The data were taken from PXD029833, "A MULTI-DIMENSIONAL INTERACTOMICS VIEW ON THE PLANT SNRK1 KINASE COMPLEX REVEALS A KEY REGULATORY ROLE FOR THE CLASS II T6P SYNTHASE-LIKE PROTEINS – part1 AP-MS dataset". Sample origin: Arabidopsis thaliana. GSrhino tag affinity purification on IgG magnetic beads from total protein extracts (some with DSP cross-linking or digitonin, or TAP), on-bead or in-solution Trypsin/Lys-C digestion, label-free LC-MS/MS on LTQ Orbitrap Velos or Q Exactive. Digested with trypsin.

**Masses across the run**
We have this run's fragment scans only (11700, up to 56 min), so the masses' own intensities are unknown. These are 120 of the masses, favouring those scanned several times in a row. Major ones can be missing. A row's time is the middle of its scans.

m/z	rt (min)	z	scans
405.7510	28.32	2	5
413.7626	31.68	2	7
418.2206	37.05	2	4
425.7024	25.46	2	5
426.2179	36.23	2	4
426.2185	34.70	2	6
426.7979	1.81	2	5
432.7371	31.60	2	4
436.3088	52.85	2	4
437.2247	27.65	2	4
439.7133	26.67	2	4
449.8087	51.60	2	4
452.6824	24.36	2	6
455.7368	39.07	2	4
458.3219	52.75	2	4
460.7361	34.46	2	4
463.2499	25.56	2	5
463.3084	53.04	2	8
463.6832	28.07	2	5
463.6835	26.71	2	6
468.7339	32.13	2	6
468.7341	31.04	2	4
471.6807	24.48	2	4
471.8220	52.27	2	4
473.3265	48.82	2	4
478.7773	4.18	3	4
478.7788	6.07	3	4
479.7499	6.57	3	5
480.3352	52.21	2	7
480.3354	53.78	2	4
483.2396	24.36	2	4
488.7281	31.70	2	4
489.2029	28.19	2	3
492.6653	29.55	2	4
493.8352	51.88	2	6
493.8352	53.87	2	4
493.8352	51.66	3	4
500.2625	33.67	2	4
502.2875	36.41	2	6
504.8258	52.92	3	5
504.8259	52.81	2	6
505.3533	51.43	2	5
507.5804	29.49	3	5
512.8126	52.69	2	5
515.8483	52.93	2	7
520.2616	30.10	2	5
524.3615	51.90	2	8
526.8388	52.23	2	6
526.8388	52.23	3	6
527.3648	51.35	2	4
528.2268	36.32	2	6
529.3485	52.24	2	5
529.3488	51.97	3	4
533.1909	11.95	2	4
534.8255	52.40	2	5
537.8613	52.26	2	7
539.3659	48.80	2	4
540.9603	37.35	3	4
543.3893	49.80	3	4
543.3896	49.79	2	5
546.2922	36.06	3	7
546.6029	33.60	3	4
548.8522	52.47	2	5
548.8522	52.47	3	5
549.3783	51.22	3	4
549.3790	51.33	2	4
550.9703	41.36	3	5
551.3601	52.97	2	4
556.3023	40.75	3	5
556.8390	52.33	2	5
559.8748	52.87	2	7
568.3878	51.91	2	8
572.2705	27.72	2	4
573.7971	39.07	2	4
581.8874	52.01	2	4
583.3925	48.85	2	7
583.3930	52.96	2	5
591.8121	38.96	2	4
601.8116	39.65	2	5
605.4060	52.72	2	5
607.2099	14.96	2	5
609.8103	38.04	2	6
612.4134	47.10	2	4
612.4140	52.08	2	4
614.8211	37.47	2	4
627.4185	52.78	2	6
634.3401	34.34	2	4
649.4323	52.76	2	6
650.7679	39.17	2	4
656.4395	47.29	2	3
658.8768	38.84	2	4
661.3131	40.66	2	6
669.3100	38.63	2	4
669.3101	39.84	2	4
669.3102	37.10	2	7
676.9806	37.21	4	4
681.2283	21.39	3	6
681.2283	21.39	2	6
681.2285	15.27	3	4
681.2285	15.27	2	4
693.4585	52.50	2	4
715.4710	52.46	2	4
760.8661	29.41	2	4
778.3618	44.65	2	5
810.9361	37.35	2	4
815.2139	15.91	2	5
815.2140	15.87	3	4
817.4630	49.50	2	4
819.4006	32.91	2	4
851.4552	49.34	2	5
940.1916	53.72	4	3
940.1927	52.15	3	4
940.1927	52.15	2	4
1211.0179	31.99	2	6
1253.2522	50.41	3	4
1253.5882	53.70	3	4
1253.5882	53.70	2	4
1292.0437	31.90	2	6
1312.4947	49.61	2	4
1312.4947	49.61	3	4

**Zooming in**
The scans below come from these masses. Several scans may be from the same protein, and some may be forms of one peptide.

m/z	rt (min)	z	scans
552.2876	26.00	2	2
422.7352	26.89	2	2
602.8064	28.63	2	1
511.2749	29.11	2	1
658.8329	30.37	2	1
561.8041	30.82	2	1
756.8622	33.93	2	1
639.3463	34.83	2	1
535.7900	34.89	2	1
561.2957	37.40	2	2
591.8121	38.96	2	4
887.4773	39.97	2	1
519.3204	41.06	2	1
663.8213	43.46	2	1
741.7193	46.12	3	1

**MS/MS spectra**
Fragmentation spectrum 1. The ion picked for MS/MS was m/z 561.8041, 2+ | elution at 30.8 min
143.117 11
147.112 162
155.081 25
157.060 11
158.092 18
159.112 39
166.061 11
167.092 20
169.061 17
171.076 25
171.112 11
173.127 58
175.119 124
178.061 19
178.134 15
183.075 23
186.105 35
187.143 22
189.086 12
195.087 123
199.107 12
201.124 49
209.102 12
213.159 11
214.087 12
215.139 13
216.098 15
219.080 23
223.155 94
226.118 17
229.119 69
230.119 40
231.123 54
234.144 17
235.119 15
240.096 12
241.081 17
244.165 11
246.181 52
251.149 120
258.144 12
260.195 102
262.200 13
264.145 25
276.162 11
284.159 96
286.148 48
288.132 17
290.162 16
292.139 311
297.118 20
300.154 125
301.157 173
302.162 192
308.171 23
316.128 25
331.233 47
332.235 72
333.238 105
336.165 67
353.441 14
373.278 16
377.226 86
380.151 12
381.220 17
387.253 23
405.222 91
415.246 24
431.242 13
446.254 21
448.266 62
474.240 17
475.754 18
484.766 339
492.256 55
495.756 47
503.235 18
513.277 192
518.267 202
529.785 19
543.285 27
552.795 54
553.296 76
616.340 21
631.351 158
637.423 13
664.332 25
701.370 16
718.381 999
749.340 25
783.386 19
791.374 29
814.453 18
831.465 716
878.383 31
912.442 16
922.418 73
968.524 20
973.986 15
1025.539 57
Interpretation: PGHLSLSQQR (prob. 99%)
Protein: Transcription regulator (NOT1, F4HVV6)
Fragment ions: 718.381 is y6 | 831.465 is y7 | 484.766 is y8^2 | 292.139 is b3 | 518.267 is y4 | 513.277 is y9^2 | 631.351 is y5 | 175.119 is y1 | 195.087 is int GH | 251.149 is int HL | 223.155 is int HL-CO | 405.222 is b4 | 377.226 is a4 | 173.127 is int LS-CO | 1025.539 is y9 | 492.256 is b5 | 552.795 is precursor-H2O^2 | 201.124 is int LS | 286.148 is y2-NH3 | 264.145 is a3 | 155.081 is b2 | 308.171 is int GHL | 968.524 is y8 | 167.092 is int GH-CO | 158.092 is y1-NH3 | 474.240 is b5-H2O | 216.098 is int SQ

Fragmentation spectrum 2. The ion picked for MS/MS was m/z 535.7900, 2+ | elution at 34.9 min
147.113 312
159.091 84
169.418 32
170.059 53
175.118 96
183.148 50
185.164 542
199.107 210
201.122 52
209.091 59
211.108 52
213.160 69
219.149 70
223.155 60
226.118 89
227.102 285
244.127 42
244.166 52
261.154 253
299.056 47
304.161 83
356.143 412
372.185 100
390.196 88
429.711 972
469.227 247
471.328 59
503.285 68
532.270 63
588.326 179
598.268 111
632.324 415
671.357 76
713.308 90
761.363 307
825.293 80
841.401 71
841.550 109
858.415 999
Interpretation: LVPEEIENK (prob. 99%)
Protein: 2,4-dienoyl-CoA reductase [(3E)-enoyl-CoA-producing] (AXX17_At3g12850, A0A178V7H2)
Fragment ions: 858.415 is y7 | 429.711 is y7^2 | 185.164 is a2 | 632.324 is y5 | 356.143 is int PEE | 147.113 is y1 | 761.363 is y6 | 227.102 is int PE | 261.154 is y2 | 469.227 is int PEEI | 199.107 is int PE-CO | 598.268 is int PEEIE | 372.185 is y3-H2O | 390.196 is y3 | 213.160 is b2 | 503.285 is y4 | 209.091 is int PE-H2O | 244.127 is y2-NH3

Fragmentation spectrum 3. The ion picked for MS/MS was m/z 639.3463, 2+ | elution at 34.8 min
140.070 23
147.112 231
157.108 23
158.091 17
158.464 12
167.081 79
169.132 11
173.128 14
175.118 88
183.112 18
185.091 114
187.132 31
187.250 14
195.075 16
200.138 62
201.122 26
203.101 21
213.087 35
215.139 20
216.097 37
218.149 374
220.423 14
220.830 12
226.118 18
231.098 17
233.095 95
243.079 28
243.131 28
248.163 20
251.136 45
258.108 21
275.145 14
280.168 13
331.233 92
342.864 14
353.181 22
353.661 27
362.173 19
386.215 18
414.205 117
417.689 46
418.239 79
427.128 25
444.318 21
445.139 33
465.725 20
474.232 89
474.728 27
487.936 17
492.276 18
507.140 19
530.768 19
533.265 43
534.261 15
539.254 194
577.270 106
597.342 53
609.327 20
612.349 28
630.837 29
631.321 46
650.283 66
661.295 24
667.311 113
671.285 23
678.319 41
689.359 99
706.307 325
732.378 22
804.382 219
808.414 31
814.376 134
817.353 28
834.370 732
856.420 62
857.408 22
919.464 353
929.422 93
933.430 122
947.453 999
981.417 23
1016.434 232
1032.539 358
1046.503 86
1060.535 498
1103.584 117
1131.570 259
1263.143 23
Interpretation: RQEYEQLIAK (prob. 99%)
Protein: Keratin, type I cytoskeletal 9 (KRT9, P35527, Homo sapiens) (or a close relative), a common contaminant
Fragment ions: 947.453 is b7 | 834.370 is b6 | 1060.535 is b8 | 218.149 is y2 | 1032.539 is a8 | 919.464 is a7 | 706.307 is b5 | 1131.570 is b9 | 147.112 is y1 | 1103.584 is a9 | 414.205 is b3 | 577.270 is b4 | 331.233 is y3 | 474.232 is b7^2 | 200.138 is y2-H2O | 417.689 is b6^2 | 678.319 is a5 | 630.837 is precursor-NH3^2 | 817.353 is b6-NH3 | 353.661 is b5^2 | 201.122 is y2-NH3 | 444.318 is y4 | 258.108 is int QE | 465.725 is b7-NH3^2 | 530.768 is b8^2 | 386.215 is a3

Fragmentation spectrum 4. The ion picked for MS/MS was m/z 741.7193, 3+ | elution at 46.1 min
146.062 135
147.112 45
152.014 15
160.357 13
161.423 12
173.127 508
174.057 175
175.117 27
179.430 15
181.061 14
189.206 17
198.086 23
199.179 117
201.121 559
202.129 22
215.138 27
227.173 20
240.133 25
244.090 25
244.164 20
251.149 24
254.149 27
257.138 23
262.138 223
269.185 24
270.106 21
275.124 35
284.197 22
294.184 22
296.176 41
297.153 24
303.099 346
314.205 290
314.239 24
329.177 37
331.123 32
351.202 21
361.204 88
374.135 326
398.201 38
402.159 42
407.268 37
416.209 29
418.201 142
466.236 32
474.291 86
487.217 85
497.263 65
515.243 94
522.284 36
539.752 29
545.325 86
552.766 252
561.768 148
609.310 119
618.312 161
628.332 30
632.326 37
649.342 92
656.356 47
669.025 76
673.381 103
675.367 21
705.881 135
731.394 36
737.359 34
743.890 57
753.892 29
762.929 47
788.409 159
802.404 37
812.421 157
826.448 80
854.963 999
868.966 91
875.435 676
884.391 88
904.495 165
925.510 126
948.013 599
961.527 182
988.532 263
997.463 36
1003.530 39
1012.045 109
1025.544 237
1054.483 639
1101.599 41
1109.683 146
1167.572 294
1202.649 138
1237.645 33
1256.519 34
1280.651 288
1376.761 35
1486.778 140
Interpretation: [+42.0106]-MEALIHHFTLLSDQALVDK (prob. 99%)
Protein: Maternal effect embryo arrest 9 (C24_LOCUS4939, A0A5S9WN57)
Fragment ions: 875.435 is y8 | 303.099 is b2 | 374.135 is b3 | 314.205 is int LLS | 988.532 is y9 | 552.766 is b9-H2O^2 | 1025.544 is y18^2 | 262.138 is y2 | 174.057 is b1 | 618.312 is b10^2 | 788.409 is y7 | 812.421 is y14^2 | 561.768 is b9^2 | 1486.778 is y13 | 1202.649 is y11 | 146.062 is a1 | 925.510 is y16^2 | 609.310 is b10-H2O^2 | 673.381 is y6 | 868.966 is y15^2 | 361.204 is y3 | 545.325 is y5 | 474.291 is y4 | 487.217 is b4 | 743.890 is y13^2 | 656.356 is y6-NH3 | 147.112 is y1 | 402.159 is int SDQA | 1101.599 is y10 | 737.359 is b6 | 331.123 is int SDQ | 284.197 is int ALV | 675.367 is y12^2

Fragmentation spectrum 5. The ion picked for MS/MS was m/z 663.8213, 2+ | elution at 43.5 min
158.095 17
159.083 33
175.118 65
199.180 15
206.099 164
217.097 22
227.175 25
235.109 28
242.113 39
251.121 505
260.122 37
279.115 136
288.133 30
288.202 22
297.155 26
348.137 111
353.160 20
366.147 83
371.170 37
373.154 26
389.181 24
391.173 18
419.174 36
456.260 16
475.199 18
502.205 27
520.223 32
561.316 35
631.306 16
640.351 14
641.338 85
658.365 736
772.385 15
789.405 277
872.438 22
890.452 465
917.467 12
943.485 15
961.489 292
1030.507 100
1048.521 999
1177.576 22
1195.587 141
Interpretation: MFSATMPSWIR (prob. 99%)
Protein: DEAD-box ATP-dependent RNA helicase 53, mitochondrial (RH53, Q9LUW5) (or a close relative)
Fragment ions: 1048.521 is y9 | 658.365 is y5 | 251.121 is a2 | 890.452 is y7 | 961.489 is y8 | 789.405 is y6 | 1195.587 is y10 | 279.115 is b2 | 348.137 is b3-H2O | 1030.507 is y9-H2O | 641.338 is y5-NH3 | 366.147 is b3 | 175.118 is y1 | 242.113 is int SAT-H2O | 371.170 is int PSW | 260.122 is int SAT | 419.174 is b4-H2O | 561.316 is y4 | 520.223 is b5-H2O | 235.109 is int FS | 288.202 is y2 | 1177.576 is y10-H2O | 872.438 is y7-H2O | 217.097 is int FS-H2O | 353.160 is int PSW-H2O | 772.385 is y6-NH3 | 943.485 is y8-H2O | 640.351 is y5-H2O

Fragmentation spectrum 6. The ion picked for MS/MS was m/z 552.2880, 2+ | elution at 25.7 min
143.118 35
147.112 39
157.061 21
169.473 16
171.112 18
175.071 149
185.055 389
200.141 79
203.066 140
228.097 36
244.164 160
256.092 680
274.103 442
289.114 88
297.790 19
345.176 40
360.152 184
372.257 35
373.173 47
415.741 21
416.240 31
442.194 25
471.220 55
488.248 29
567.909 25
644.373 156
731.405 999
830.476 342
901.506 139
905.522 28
Interpretation: DSAVSSNAKPK (prob. 99%)
Protein: Calcyclin-binding protein (At1g30070, F4I4Q9)
Fragment ions: 731.405 is y7 | 256.092 is b3-H2O | 274.103 is b3 | 185.055 is b2-H2O | 830.476 is y8 | 360.152 is int SSNA | 244.164 is y2 | 644.373 is y6 | 175.071 is a2 | 203.066 is b2 | 901.506 is y9 | 289.114 is int SSN | 200.141 is int AK | 373.173 is b4 | 345.176 is a4 | 147.112 is y1 | 143.118 is int AV-CO | 372.257 is y3 | 442.194 is b5-H2O | 415.741 is y8^2 | 171.112 is int AV

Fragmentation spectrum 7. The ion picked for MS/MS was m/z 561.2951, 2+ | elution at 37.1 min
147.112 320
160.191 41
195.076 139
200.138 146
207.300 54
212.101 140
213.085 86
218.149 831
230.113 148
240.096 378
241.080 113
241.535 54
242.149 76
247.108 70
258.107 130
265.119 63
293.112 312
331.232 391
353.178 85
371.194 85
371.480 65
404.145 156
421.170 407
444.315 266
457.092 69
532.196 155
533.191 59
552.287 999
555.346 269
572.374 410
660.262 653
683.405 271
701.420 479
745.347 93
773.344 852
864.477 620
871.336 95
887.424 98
Relative to scan 3, the neutral mass is about 156.10 Da lighter. The peaks in common include that scan's y1, y2, y3 and y4. Shifted by that mass: that scan's b3 to 258.107 (b2 here), b4 to 421.170 (b3 here).
Interpretation: QEYEQLIAK (prob. 99%)
Protein: Keratin, type I cytoskeletal 9 (KRT9, P35527, Homo sapiens) (or a close relative), a common contaminant
Fragment ions: 552.287 is precursor-H2O^2 | 773.344 is b6-H2O | 218.149 is y2 | 660.262 is b5-H2O | 864.477 is y7 | 701.420 is y6 | 572.374 is y5 | 421.170 is b3 | 331.232 is y3 | 240.096 is b2-H2O | 147.112 is y1 | 293.112 is int EY | 683.405 is y6-H2O | 555.346 is y5-NH3 | 444.315 is y4 | 404.145 is b3-NH3 | 532.196 is b4-H2O | 230.113 is a2 | 200.138 is y2-H2O | 258.107 is b2 | 241.080 is b2-NH3 | 371.194 is int EQL | 353.178 is int EQL-H2O | 242.149 is int QL | 265.119 is int EY-CO | 533.191 is b4-NH3

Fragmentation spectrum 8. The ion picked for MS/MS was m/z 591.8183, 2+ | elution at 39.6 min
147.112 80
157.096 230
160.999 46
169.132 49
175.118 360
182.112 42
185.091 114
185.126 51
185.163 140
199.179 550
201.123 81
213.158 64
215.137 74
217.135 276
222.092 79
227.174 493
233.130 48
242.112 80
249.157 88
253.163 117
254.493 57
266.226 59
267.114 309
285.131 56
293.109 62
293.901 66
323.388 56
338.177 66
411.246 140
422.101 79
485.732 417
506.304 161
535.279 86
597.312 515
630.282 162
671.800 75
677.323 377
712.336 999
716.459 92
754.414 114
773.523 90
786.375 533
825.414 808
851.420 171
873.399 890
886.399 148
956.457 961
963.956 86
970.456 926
Interpretation: LLMLDGEVHR (prob. 99%)
Protein: DNA repair protein recA homolog 1, chloroplastic (RECA, Q39199)
Fragment ions: 712.336 is y6 | 956.457 is y8 | 825.414 is y7 | 199.179 is a2 | 597.312 is y5 | 227.174 is b2 | 175.118 is y1 | 411.246 is y3 | 535.279 is y9^2

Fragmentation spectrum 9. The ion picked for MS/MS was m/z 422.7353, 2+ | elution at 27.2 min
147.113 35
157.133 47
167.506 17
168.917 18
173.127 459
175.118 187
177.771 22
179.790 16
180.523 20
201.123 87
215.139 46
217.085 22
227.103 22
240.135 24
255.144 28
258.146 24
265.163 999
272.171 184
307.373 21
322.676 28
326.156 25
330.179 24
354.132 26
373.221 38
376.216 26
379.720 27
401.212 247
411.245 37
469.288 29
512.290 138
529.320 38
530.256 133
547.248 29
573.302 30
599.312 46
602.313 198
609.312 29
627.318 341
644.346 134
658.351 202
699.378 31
Interpretation: SLDTRPR (prob. 25%)
Protein: SAM domain-containing protein (At1g70180, A0A5S9WTF6), if the peptide is right
Fragment ions: 265.163 is y4^2 | 173.127 is a2 | 627.318 is y5-NH3 | 175.118 is y1 | 272.171 is y2 | 512.290 is y4-NH3 | 644.346 is y5 | 201.123 is b2 | 529.320 is y4 | 411.245 is y3-NH3 | 573.302 is b5 | 322.676 is y5^2 | 255.144 is y2-NH3

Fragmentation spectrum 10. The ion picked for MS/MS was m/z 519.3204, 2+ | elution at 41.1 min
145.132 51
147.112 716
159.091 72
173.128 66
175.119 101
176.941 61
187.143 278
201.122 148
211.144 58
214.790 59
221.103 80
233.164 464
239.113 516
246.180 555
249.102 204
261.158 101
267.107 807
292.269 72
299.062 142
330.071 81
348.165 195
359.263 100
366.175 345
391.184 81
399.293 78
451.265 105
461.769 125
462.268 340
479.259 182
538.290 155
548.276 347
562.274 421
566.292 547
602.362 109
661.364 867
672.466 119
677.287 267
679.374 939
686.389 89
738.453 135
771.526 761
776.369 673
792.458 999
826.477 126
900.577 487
Interpretation: HEVLSLLVK (prob. 99%)
Protein: 26S proteasome non-ATPase regulatory subunit 1 homolog A (RPN2A, O48844)
Fragment ions: 792.458 is b7 | 679.374 is b6 | 661.364 is b6-H2O | 267.107 is b2 | 771.526 is y7 | 147.112 is y1 | 246.180 is y2 | 566.292 is b5 | 239.113 is a2 | 900.577 is y8 | 548.276 is b5-H2O | 366.175 is b3 | 348.165 is b3-H2O | 479.259 is b4 | 201.122 is int LS | 672.466 is y6 | 451.265 is a4 | 359.263 is y3 | 173.128 is int LS-CO

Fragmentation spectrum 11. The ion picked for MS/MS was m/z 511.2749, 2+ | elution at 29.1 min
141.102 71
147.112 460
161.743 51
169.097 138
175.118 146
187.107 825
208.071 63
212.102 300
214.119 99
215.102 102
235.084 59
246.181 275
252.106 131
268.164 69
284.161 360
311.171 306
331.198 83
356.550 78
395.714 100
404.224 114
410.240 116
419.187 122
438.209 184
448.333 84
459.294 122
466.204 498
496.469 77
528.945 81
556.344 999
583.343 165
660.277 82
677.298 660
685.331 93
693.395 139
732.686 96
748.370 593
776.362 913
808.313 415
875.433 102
Interpretation: DVNHPNVVK (prob. 99%)
Protein: Mitogen-activated protein kinase kinase 4 (MKK4, O80397)
Fragment ions: 556.344 is y5 | 776.362 is b7 | 187.107 is a2 | 677.298 is b6 | 748.370 is a7 | 466.204 is b4 | 147.112 is y1 | 311.171 is int PNV | 212.102 is int PN | 246.181 is y2 | 438.209 is a4 | 252.106 is int NH | 459.294 is y4 | 410.240 is int PNVV | 404.224 is y7^2 | 875.433 is b8 | 215.102 is b2 | 395.714 is y7-NH3^2 | 214.119 is int VN | 660.277 is b6-NH3

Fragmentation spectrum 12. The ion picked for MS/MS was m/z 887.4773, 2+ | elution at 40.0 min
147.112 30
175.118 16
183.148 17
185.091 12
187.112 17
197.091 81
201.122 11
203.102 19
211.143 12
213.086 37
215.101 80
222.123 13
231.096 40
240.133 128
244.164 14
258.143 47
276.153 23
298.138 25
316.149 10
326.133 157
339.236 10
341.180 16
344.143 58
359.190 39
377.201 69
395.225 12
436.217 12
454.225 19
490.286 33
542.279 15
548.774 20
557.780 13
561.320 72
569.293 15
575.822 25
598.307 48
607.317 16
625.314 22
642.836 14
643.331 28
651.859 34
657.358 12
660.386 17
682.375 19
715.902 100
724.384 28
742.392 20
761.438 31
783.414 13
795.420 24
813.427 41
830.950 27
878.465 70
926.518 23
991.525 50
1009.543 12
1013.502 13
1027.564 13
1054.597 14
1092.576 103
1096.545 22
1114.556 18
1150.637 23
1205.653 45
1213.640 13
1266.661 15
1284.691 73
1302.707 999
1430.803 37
Interpretation: [+42.0106]-ATEKPITTETVALTEK (prob. 99%)
Protein: F8M12.11 protein (F8M12.11, O81618)
Fragment ions: 1302.707 is y12 | 326.133 is b3-H2O | 1092.576 is y10 | 715.902 is y13^2 | 197.091 is b2-H2O | 215.101 is b2 | 1284.691 is y12-H2O | 561.320 is y5 | 878.465 is precursor-H2O^2 | 377.201 is y3 | 344.143 is b3 | 991.525 is y9 | 598.307 is b11-H2O^2 | 258.143 is y2-H2O | 1205.653 is y11 | 231.096 is int TE | 359.190 is y3-H2O | 213.086 is int TE-H2O | 1430.803 is y13 | 651.859 is y12^2 | 490.286 is y4 | 761.438 is y7 | 147.112 is y1 | 643.331 is int PITTET | 830.950 is y15^2 | 276.153 is y2 | 1096.545 is b10-H2O | 548.774 is b10-H2O^2 | 682.375 is b6 | 203.102 is int TT | 454.225 is b4-H2O | 1114.556 is b10 | 183.148 is int PI-CO | 660.386 is y6 | 607.317 is b11^2 | 569.293 is b5 | 1266.661 is b12-H2O | 542.279 is int PITTE | 642.836 is b12^2 | 783.414 is b7 | 1213.640 is b11 | 557.780 is b10^2 | 1013.502 is b9 | 185.091 is int TT-H2O | 211.143 is int PI | 201.122 is int TV | 339.236 is int KPI | 316.149 is a3

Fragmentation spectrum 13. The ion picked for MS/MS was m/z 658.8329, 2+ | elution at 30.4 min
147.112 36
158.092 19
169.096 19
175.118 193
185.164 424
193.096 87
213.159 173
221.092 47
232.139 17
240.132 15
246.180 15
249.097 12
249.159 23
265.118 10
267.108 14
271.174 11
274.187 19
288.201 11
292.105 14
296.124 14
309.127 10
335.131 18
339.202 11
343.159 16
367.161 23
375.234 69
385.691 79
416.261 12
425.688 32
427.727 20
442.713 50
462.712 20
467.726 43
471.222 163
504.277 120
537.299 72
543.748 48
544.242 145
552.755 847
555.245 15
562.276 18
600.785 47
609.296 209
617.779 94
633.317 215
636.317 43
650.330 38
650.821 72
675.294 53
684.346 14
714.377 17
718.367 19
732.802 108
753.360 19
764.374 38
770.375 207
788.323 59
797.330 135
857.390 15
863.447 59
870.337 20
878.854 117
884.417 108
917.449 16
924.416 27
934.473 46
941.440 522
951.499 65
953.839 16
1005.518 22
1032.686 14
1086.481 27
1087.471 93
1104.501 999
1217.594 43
Interpretation: VIYGNHEETVR (prob. 99%)
Protein: Mitogen-activated protein kinase kinase 4 (MKK4, O80397)
Fragment ions: 1104.501 is y9 | 552.755 is y9^2 | 941.440 is y8 | 185.164 is a2 | 633.317 is y5 | 609.296 is y10^2 | 770.375 is y6 | 175.118 is y1 | 213.159 is b2 | 471.222 is y8^2 | 544.242 is y9-NH3^2 | 504.277 is y4 | 884.417 is y7 | 1087.471 is y9-NH3 | 193.096 is int YG-CO | 385.691 is y6^2 | 375.234 is y3 | 442.713 is y7^2 | 543.748 is y9-H2O^2 | 600.785 is y10-NH3^2 | 221.092 is int YG | 1217.594 is y10 | 924.416 is b8-H2O | 462.712 is b8-H2O^2 | 274.187 is y2 | 158.092 is y1-NH3 | 335.131 is int YGN | 684.346 is b6 | 267.108 is int HE | 249.097 is int HE-H2O | 309.127 is int GNH

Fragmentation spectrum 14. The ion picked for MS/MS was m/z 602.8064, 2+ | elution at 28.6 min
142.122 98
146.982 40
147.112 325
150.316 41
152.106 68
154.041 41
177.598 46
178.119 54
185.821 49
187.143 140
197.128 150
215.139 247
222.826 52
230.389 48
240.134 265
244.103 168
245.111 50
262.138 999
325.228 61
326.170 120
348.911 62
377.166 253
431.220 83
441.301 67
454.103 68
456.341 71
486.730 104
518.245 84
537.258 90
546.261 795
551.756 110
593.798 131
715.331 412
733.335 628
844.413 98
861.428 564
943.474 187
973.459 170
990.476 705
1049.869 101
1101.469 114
Interpretation: LTEKENLDDK (prob. 99%)
Protein: No apical meristem-associated C-terminal domain-containing protein (C24_LOCUS7555, A0A5S9WXN7)
Fragment ions: 262.138 is y2 | 546.261 is y9^2 | 990.476 is y8 | 733.335 is y6 | 861.428 is y7 | 715.331 is y6-H2O | 147.112 is y1 | 377.166 is y3 | 215.139 is b2 | 943.474 is b8 | 973.459 is y8-NH3 | 197.128 is b2-H2O | 187.143 is a2 | 593.798 is precursor-H2O^2 | 326.170 is b3-H2O | 486.730 is y8-H2O^2 | 844.413 is y7-NH3 | 537.258 is y9-H2O^2 | 431.220 is y7^2 | 245.111 is y2-NH3

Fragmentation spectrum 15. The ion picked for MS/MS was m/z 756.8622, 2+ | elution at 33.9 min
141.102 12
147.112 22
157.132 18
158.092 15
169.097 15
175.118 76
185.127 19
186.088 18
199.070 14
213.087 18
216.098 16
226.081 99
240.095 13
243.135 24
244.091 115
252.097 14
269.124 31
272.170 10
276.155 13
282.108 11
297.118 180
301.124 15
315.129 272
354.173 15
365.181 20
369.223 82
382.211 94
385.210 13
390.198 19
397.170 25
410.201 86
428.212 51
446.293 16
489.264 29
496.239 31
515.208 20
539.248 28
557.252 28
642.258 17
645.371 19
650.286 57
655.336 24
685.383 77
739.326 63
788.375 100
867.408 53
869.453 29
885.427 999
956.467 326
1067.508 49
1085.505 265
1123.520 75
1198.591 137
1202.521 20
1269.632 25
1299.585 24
Interpretation: ENAIEAPPSDVQDK (prob. 99%)
Protein: Transcription regulator (NOT1, F4HVV6)
Fragment ions: 885.427 is y8 | 956.467 is y9 | 315.129 is b3 | 1085.505 is y10 | 297.118 is b3-H2O | 1198.591 is y11 | 244.091 is b2 | 788.375 is y7 | 226.081 is b2-H2O | 410.201 is b4-H2O | 1123.520 is b11 | 428.212 is b4 | 496.239 is int PPSDV | 489.264 is y4 | 539.248 is b5-H2O | 557.252 is b5 | 1269.632 is y12 | 397.170 is int PPSD | 243.135 is int IE | 147.112 is y1 | 390.198 is y3 | 185.127 is int AI | 157.132 is int AI-CO | 186.088 is int NA | 216.098 is a2 | 169.097 is int AP | 158.092 is int NA-CO | 141.102 is int AP-CO

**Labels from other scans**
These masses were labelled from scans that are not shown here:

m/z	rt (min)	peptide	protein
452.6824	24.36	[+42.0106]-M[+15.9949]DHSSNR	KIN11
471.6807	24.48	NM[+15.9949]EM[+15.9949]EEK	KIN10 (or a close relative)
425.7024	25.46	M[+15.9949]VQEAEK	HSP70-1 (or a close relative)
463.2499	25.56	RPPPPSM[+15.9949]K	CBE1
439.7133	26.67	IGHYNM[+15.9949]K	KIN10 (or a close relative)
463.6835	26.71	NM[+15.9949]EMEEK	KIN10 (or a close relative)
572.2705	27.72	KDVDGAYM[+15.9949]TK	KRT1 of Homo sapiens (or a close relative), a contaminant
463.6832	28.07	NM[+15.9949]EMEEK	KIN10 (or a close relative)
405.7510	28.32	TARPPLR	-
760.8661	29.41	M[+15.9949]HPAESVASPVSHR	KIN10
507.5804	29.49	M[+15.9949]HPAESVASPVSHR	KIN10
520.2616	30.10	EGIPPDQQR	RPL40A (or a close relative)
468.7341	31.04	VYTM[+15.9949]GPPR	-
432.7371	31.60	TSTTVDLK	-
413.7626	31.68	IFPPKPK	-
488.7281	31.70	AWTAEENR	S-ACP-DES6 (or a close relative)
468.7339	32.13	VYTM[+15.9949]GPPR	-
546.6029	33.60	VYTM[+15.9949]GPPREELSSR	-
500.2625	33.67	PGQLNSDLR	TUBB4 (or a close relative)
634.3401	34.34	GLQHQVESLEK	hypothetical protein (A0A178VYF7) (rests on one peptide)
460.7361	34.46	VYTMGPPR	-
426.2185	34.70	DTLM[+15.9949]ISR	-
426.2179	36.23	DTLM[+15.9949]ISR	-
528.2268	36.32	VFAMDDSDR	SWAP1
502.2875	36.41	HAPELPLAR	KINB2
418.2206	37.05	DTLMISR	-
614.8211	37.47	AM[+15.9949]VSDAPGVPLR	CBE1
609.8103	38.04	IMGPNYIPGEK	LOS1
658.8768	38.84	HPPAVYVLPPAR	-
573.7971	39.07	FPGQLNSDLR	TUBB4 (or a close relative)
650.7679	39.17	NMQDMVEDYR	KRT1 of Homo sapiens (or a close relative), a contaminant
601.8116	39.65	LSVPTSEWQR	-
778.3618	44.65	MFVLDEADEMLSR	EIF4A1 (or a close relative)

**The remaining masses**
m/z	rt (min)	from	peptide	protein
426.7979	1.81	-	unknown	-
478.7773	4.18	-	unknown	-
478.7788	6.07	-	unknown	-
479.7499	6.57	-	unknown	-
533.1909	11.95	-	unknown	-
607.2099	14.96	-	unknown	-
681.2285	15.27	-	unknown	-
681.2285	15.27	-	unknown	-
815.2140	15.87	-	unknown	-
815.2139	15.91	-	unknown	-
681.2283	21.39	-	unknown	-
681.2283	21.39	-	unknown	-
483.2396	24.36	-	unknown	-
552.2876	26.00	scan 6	DSAVSSNAKPK	Calcyclin-binding protein (F4I4Q9)
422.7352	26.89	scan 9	SLDTRPR (only a guess)	SAM domain-containing protein (A0A5S9WTF6), if the peptide is right
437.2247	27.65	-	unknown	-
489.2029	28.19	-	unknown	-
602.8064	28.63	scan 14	LTEKENLDDK	No apical meristem-associated C-terminal domain-containing protein (A0A5S9WXN7)
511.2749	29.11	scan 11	DVNHPNVVK	MKK4
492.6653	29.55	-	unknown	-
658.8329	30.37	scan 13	VIYGNHEETVR	MKK4
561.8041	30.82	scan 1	PGHLSLSQQR	NOT1
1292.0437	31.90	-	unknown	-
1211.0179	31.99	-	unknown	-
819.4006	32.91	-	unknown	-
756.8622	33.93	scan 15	ENAIEAPPSDVQDK	NOT1
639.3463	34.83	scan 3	RQEYEQLIAK	KRT9 of Homo sapiens (or a close relative), a contaminant
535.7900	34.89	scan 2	LVPEEIENK	2,4-dienoyl-CoA reductase [(3E)-enoyl-CoA-producing] (A0A178V7H2)
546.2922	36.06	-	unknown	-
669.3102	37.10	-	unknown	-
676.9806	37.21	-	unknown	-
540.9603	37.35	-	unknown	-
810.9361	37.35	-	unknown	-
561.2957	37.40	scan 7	QEYEQLIAK	KRT9 of Homo sapiens (or a close relative), a contaminant
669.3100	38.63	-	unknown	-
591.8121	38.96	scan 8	LLMLDGEVHR	RECA
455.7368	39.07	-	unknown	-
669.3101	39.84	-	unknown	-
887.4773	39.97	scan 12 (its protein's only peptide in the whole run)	[+42.0106]-ATEKPITTETVALTEK	F8M12.11 (rests on one peptide)
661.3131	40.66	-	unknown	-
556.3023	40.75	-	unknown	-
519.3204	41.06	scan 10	HEVLSLLVK	RPN2A
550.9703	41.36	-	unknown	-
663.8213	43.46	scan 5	MFSATMPSWIR	RH53 (or a close relative)
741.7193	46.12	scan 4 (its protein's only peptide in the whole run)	[+42.0106]-MEALIHHFTLLSDQALVDK	Maternal effect embryo arrest 9 (A0A5S9WN57) (rests on one peptide)
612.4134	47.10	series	probably an ethoxylated polymer, in a series 44.026 Da apart in neutral mass	-
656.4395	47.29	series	probably an ethoxylated polymer, in a series 44.026 Da apart in neutral mass	-
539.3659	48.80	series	probably an ethoxylated polymer, in a series 44.026 Da apart in neutral mass	-
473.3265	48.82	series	probably an ethoxylated polymer, in a series 44.026 Da apart in neutral mass	-
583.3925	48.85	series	probably an ethoxylated polymer, in a series 44.026 Da apart in neutral mass	-
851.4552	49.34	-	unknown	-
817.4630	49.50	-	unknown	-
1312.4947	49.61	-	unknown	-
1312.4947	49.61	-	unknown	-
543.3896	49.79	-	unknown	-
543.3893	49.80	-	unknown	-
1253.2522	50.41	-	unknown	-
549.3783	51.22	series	probably an ethoxylated polymer, in a series 44.026 Da apart in neutral mass	-
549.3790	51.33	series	probably an ethoxylated polymer, in a series 44.026 Da apart in neutral mass	-
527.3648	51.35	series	probably an ethoxylated polymer, in a series 44.026 Da apart in neutral mass	-
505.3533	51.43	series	probably an ethoxylated polymer, in a series 44.026 Da apart in neutral mass	-
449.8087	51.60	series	probably an ethoxylated polymer, in a series 44.026 Da apart in neutral mass	-
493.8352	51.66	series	probably an ethoxylated polymer, in a series 44.026 Da apart in neutral mass	-
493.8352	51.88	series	probably an ethoxylated polymer, in a series 44.026 Da apart in neutral mass	-
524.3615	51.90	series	probably an ethoxylated polymer, in a series 44.026 Da apart in neutral mass	-
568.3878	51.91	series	probably an ethoxylated polymer, in a series 44.026 Da apart in neutral mass	-
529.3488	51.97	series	probably an ethoxylated polymer, in a series 44.026 Da apart in neutral mass	-
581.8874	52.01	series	probably an ethoxylated polymer, in a series 44.026 Da apart in neutral mass	-
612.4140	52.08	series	probably an ethoxylated polymer, in a series 44.026 Da apart in neutral mass	-
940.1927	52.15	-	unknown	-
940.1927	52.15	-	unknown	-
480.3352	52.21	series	probably an ethoxylated polymer, in a series 44.026 Da apart in neutral mass	-
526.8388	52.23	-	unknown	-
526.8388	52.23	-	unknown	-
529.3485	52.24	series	probably an ethoxylated polymer, in a series 44.026 Da apart in neutral mass	-
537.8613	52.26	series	probably an ethoxylated polymer, in a series 44.026 Da apart in neutral mass	-
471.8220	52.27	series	probably an ethoxylated polymer, in a series 44.026 Da apart in neutral mass	-
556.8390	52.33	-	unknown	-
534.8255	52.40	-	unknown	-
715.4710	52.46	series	probably an ethoxylated polymer, in a series 44.026 Da apart in neutral mass	-
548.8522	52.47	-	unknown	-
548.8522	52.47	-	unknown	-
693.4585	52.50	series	probably an ethoxylated polymer, in a series 44.026 Da apart in neutral mass	-
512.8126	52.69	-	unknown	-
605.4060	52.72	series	probably an ethoxylated polymer, in a series 44.026 Da apart in neutral mass	-
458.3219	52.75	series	probably an ethoxylated polymer, in a series 44.026 Da apart in neutral mass	-
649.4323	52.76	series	probably an ethoxylated polymer, in a series 44.026 Da apart in neutral mass	-
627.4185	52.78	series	probably an ethoxylated polymer, in a series 44.026 Da apart in neutral mass	-
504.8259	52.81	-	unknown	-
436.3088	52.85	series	probably an ethoxylated polymer, in a series 44.026 Da apart in neutral mass	-
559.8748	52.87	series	probably an ethoxylated polymer, in a series 44.026 Da apart in neutral mass	-
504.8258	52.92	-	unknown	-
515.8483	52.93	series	probably an ethoxylated polymer, in a series 44.026 Da apart in neutral mass	-
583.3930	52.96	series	probably an ethoxylated polymer, in a series 44.026 Da apart in neutral mass	-
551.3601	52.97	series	probably an ethoxylated polymer, in a series 44.026 Da apart in neutral mass	-
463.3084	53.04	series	probably an ethoxylated polymer, in a series 44.026 Da apart in neutral mass	-
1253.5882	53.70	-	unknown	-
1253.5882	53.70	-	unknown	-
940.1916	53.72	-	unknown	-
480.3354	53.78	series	probably an ethoxylated polymer, in a series 44.026 Da apart in neutral mass	-
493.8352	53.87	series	probably an ethoxylated polymer, in a series 44.026 Da apart in neutral mass	-

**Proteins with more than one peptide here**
- Scans 1 and 15: 2 peptides of Transcription regulator (NOT1, F4HVV6). These scans cover residues 992-1005 and 1512-1521 of its 2431 residues.
- Scans 3 and 7: 2 peptides of Keratin, type I cytoskeletal 9 (KRT9, P35527, Homo sapiens), a common contaminant. These scans cover residues 327-336 of its 623 residues.
- Scans 11 and 13: 2 peptides of Mitogen-activated protein kinase kinase 4 (MKK4, O80397). These scans cover residues 109-119 and 131-139 of its 366 residues.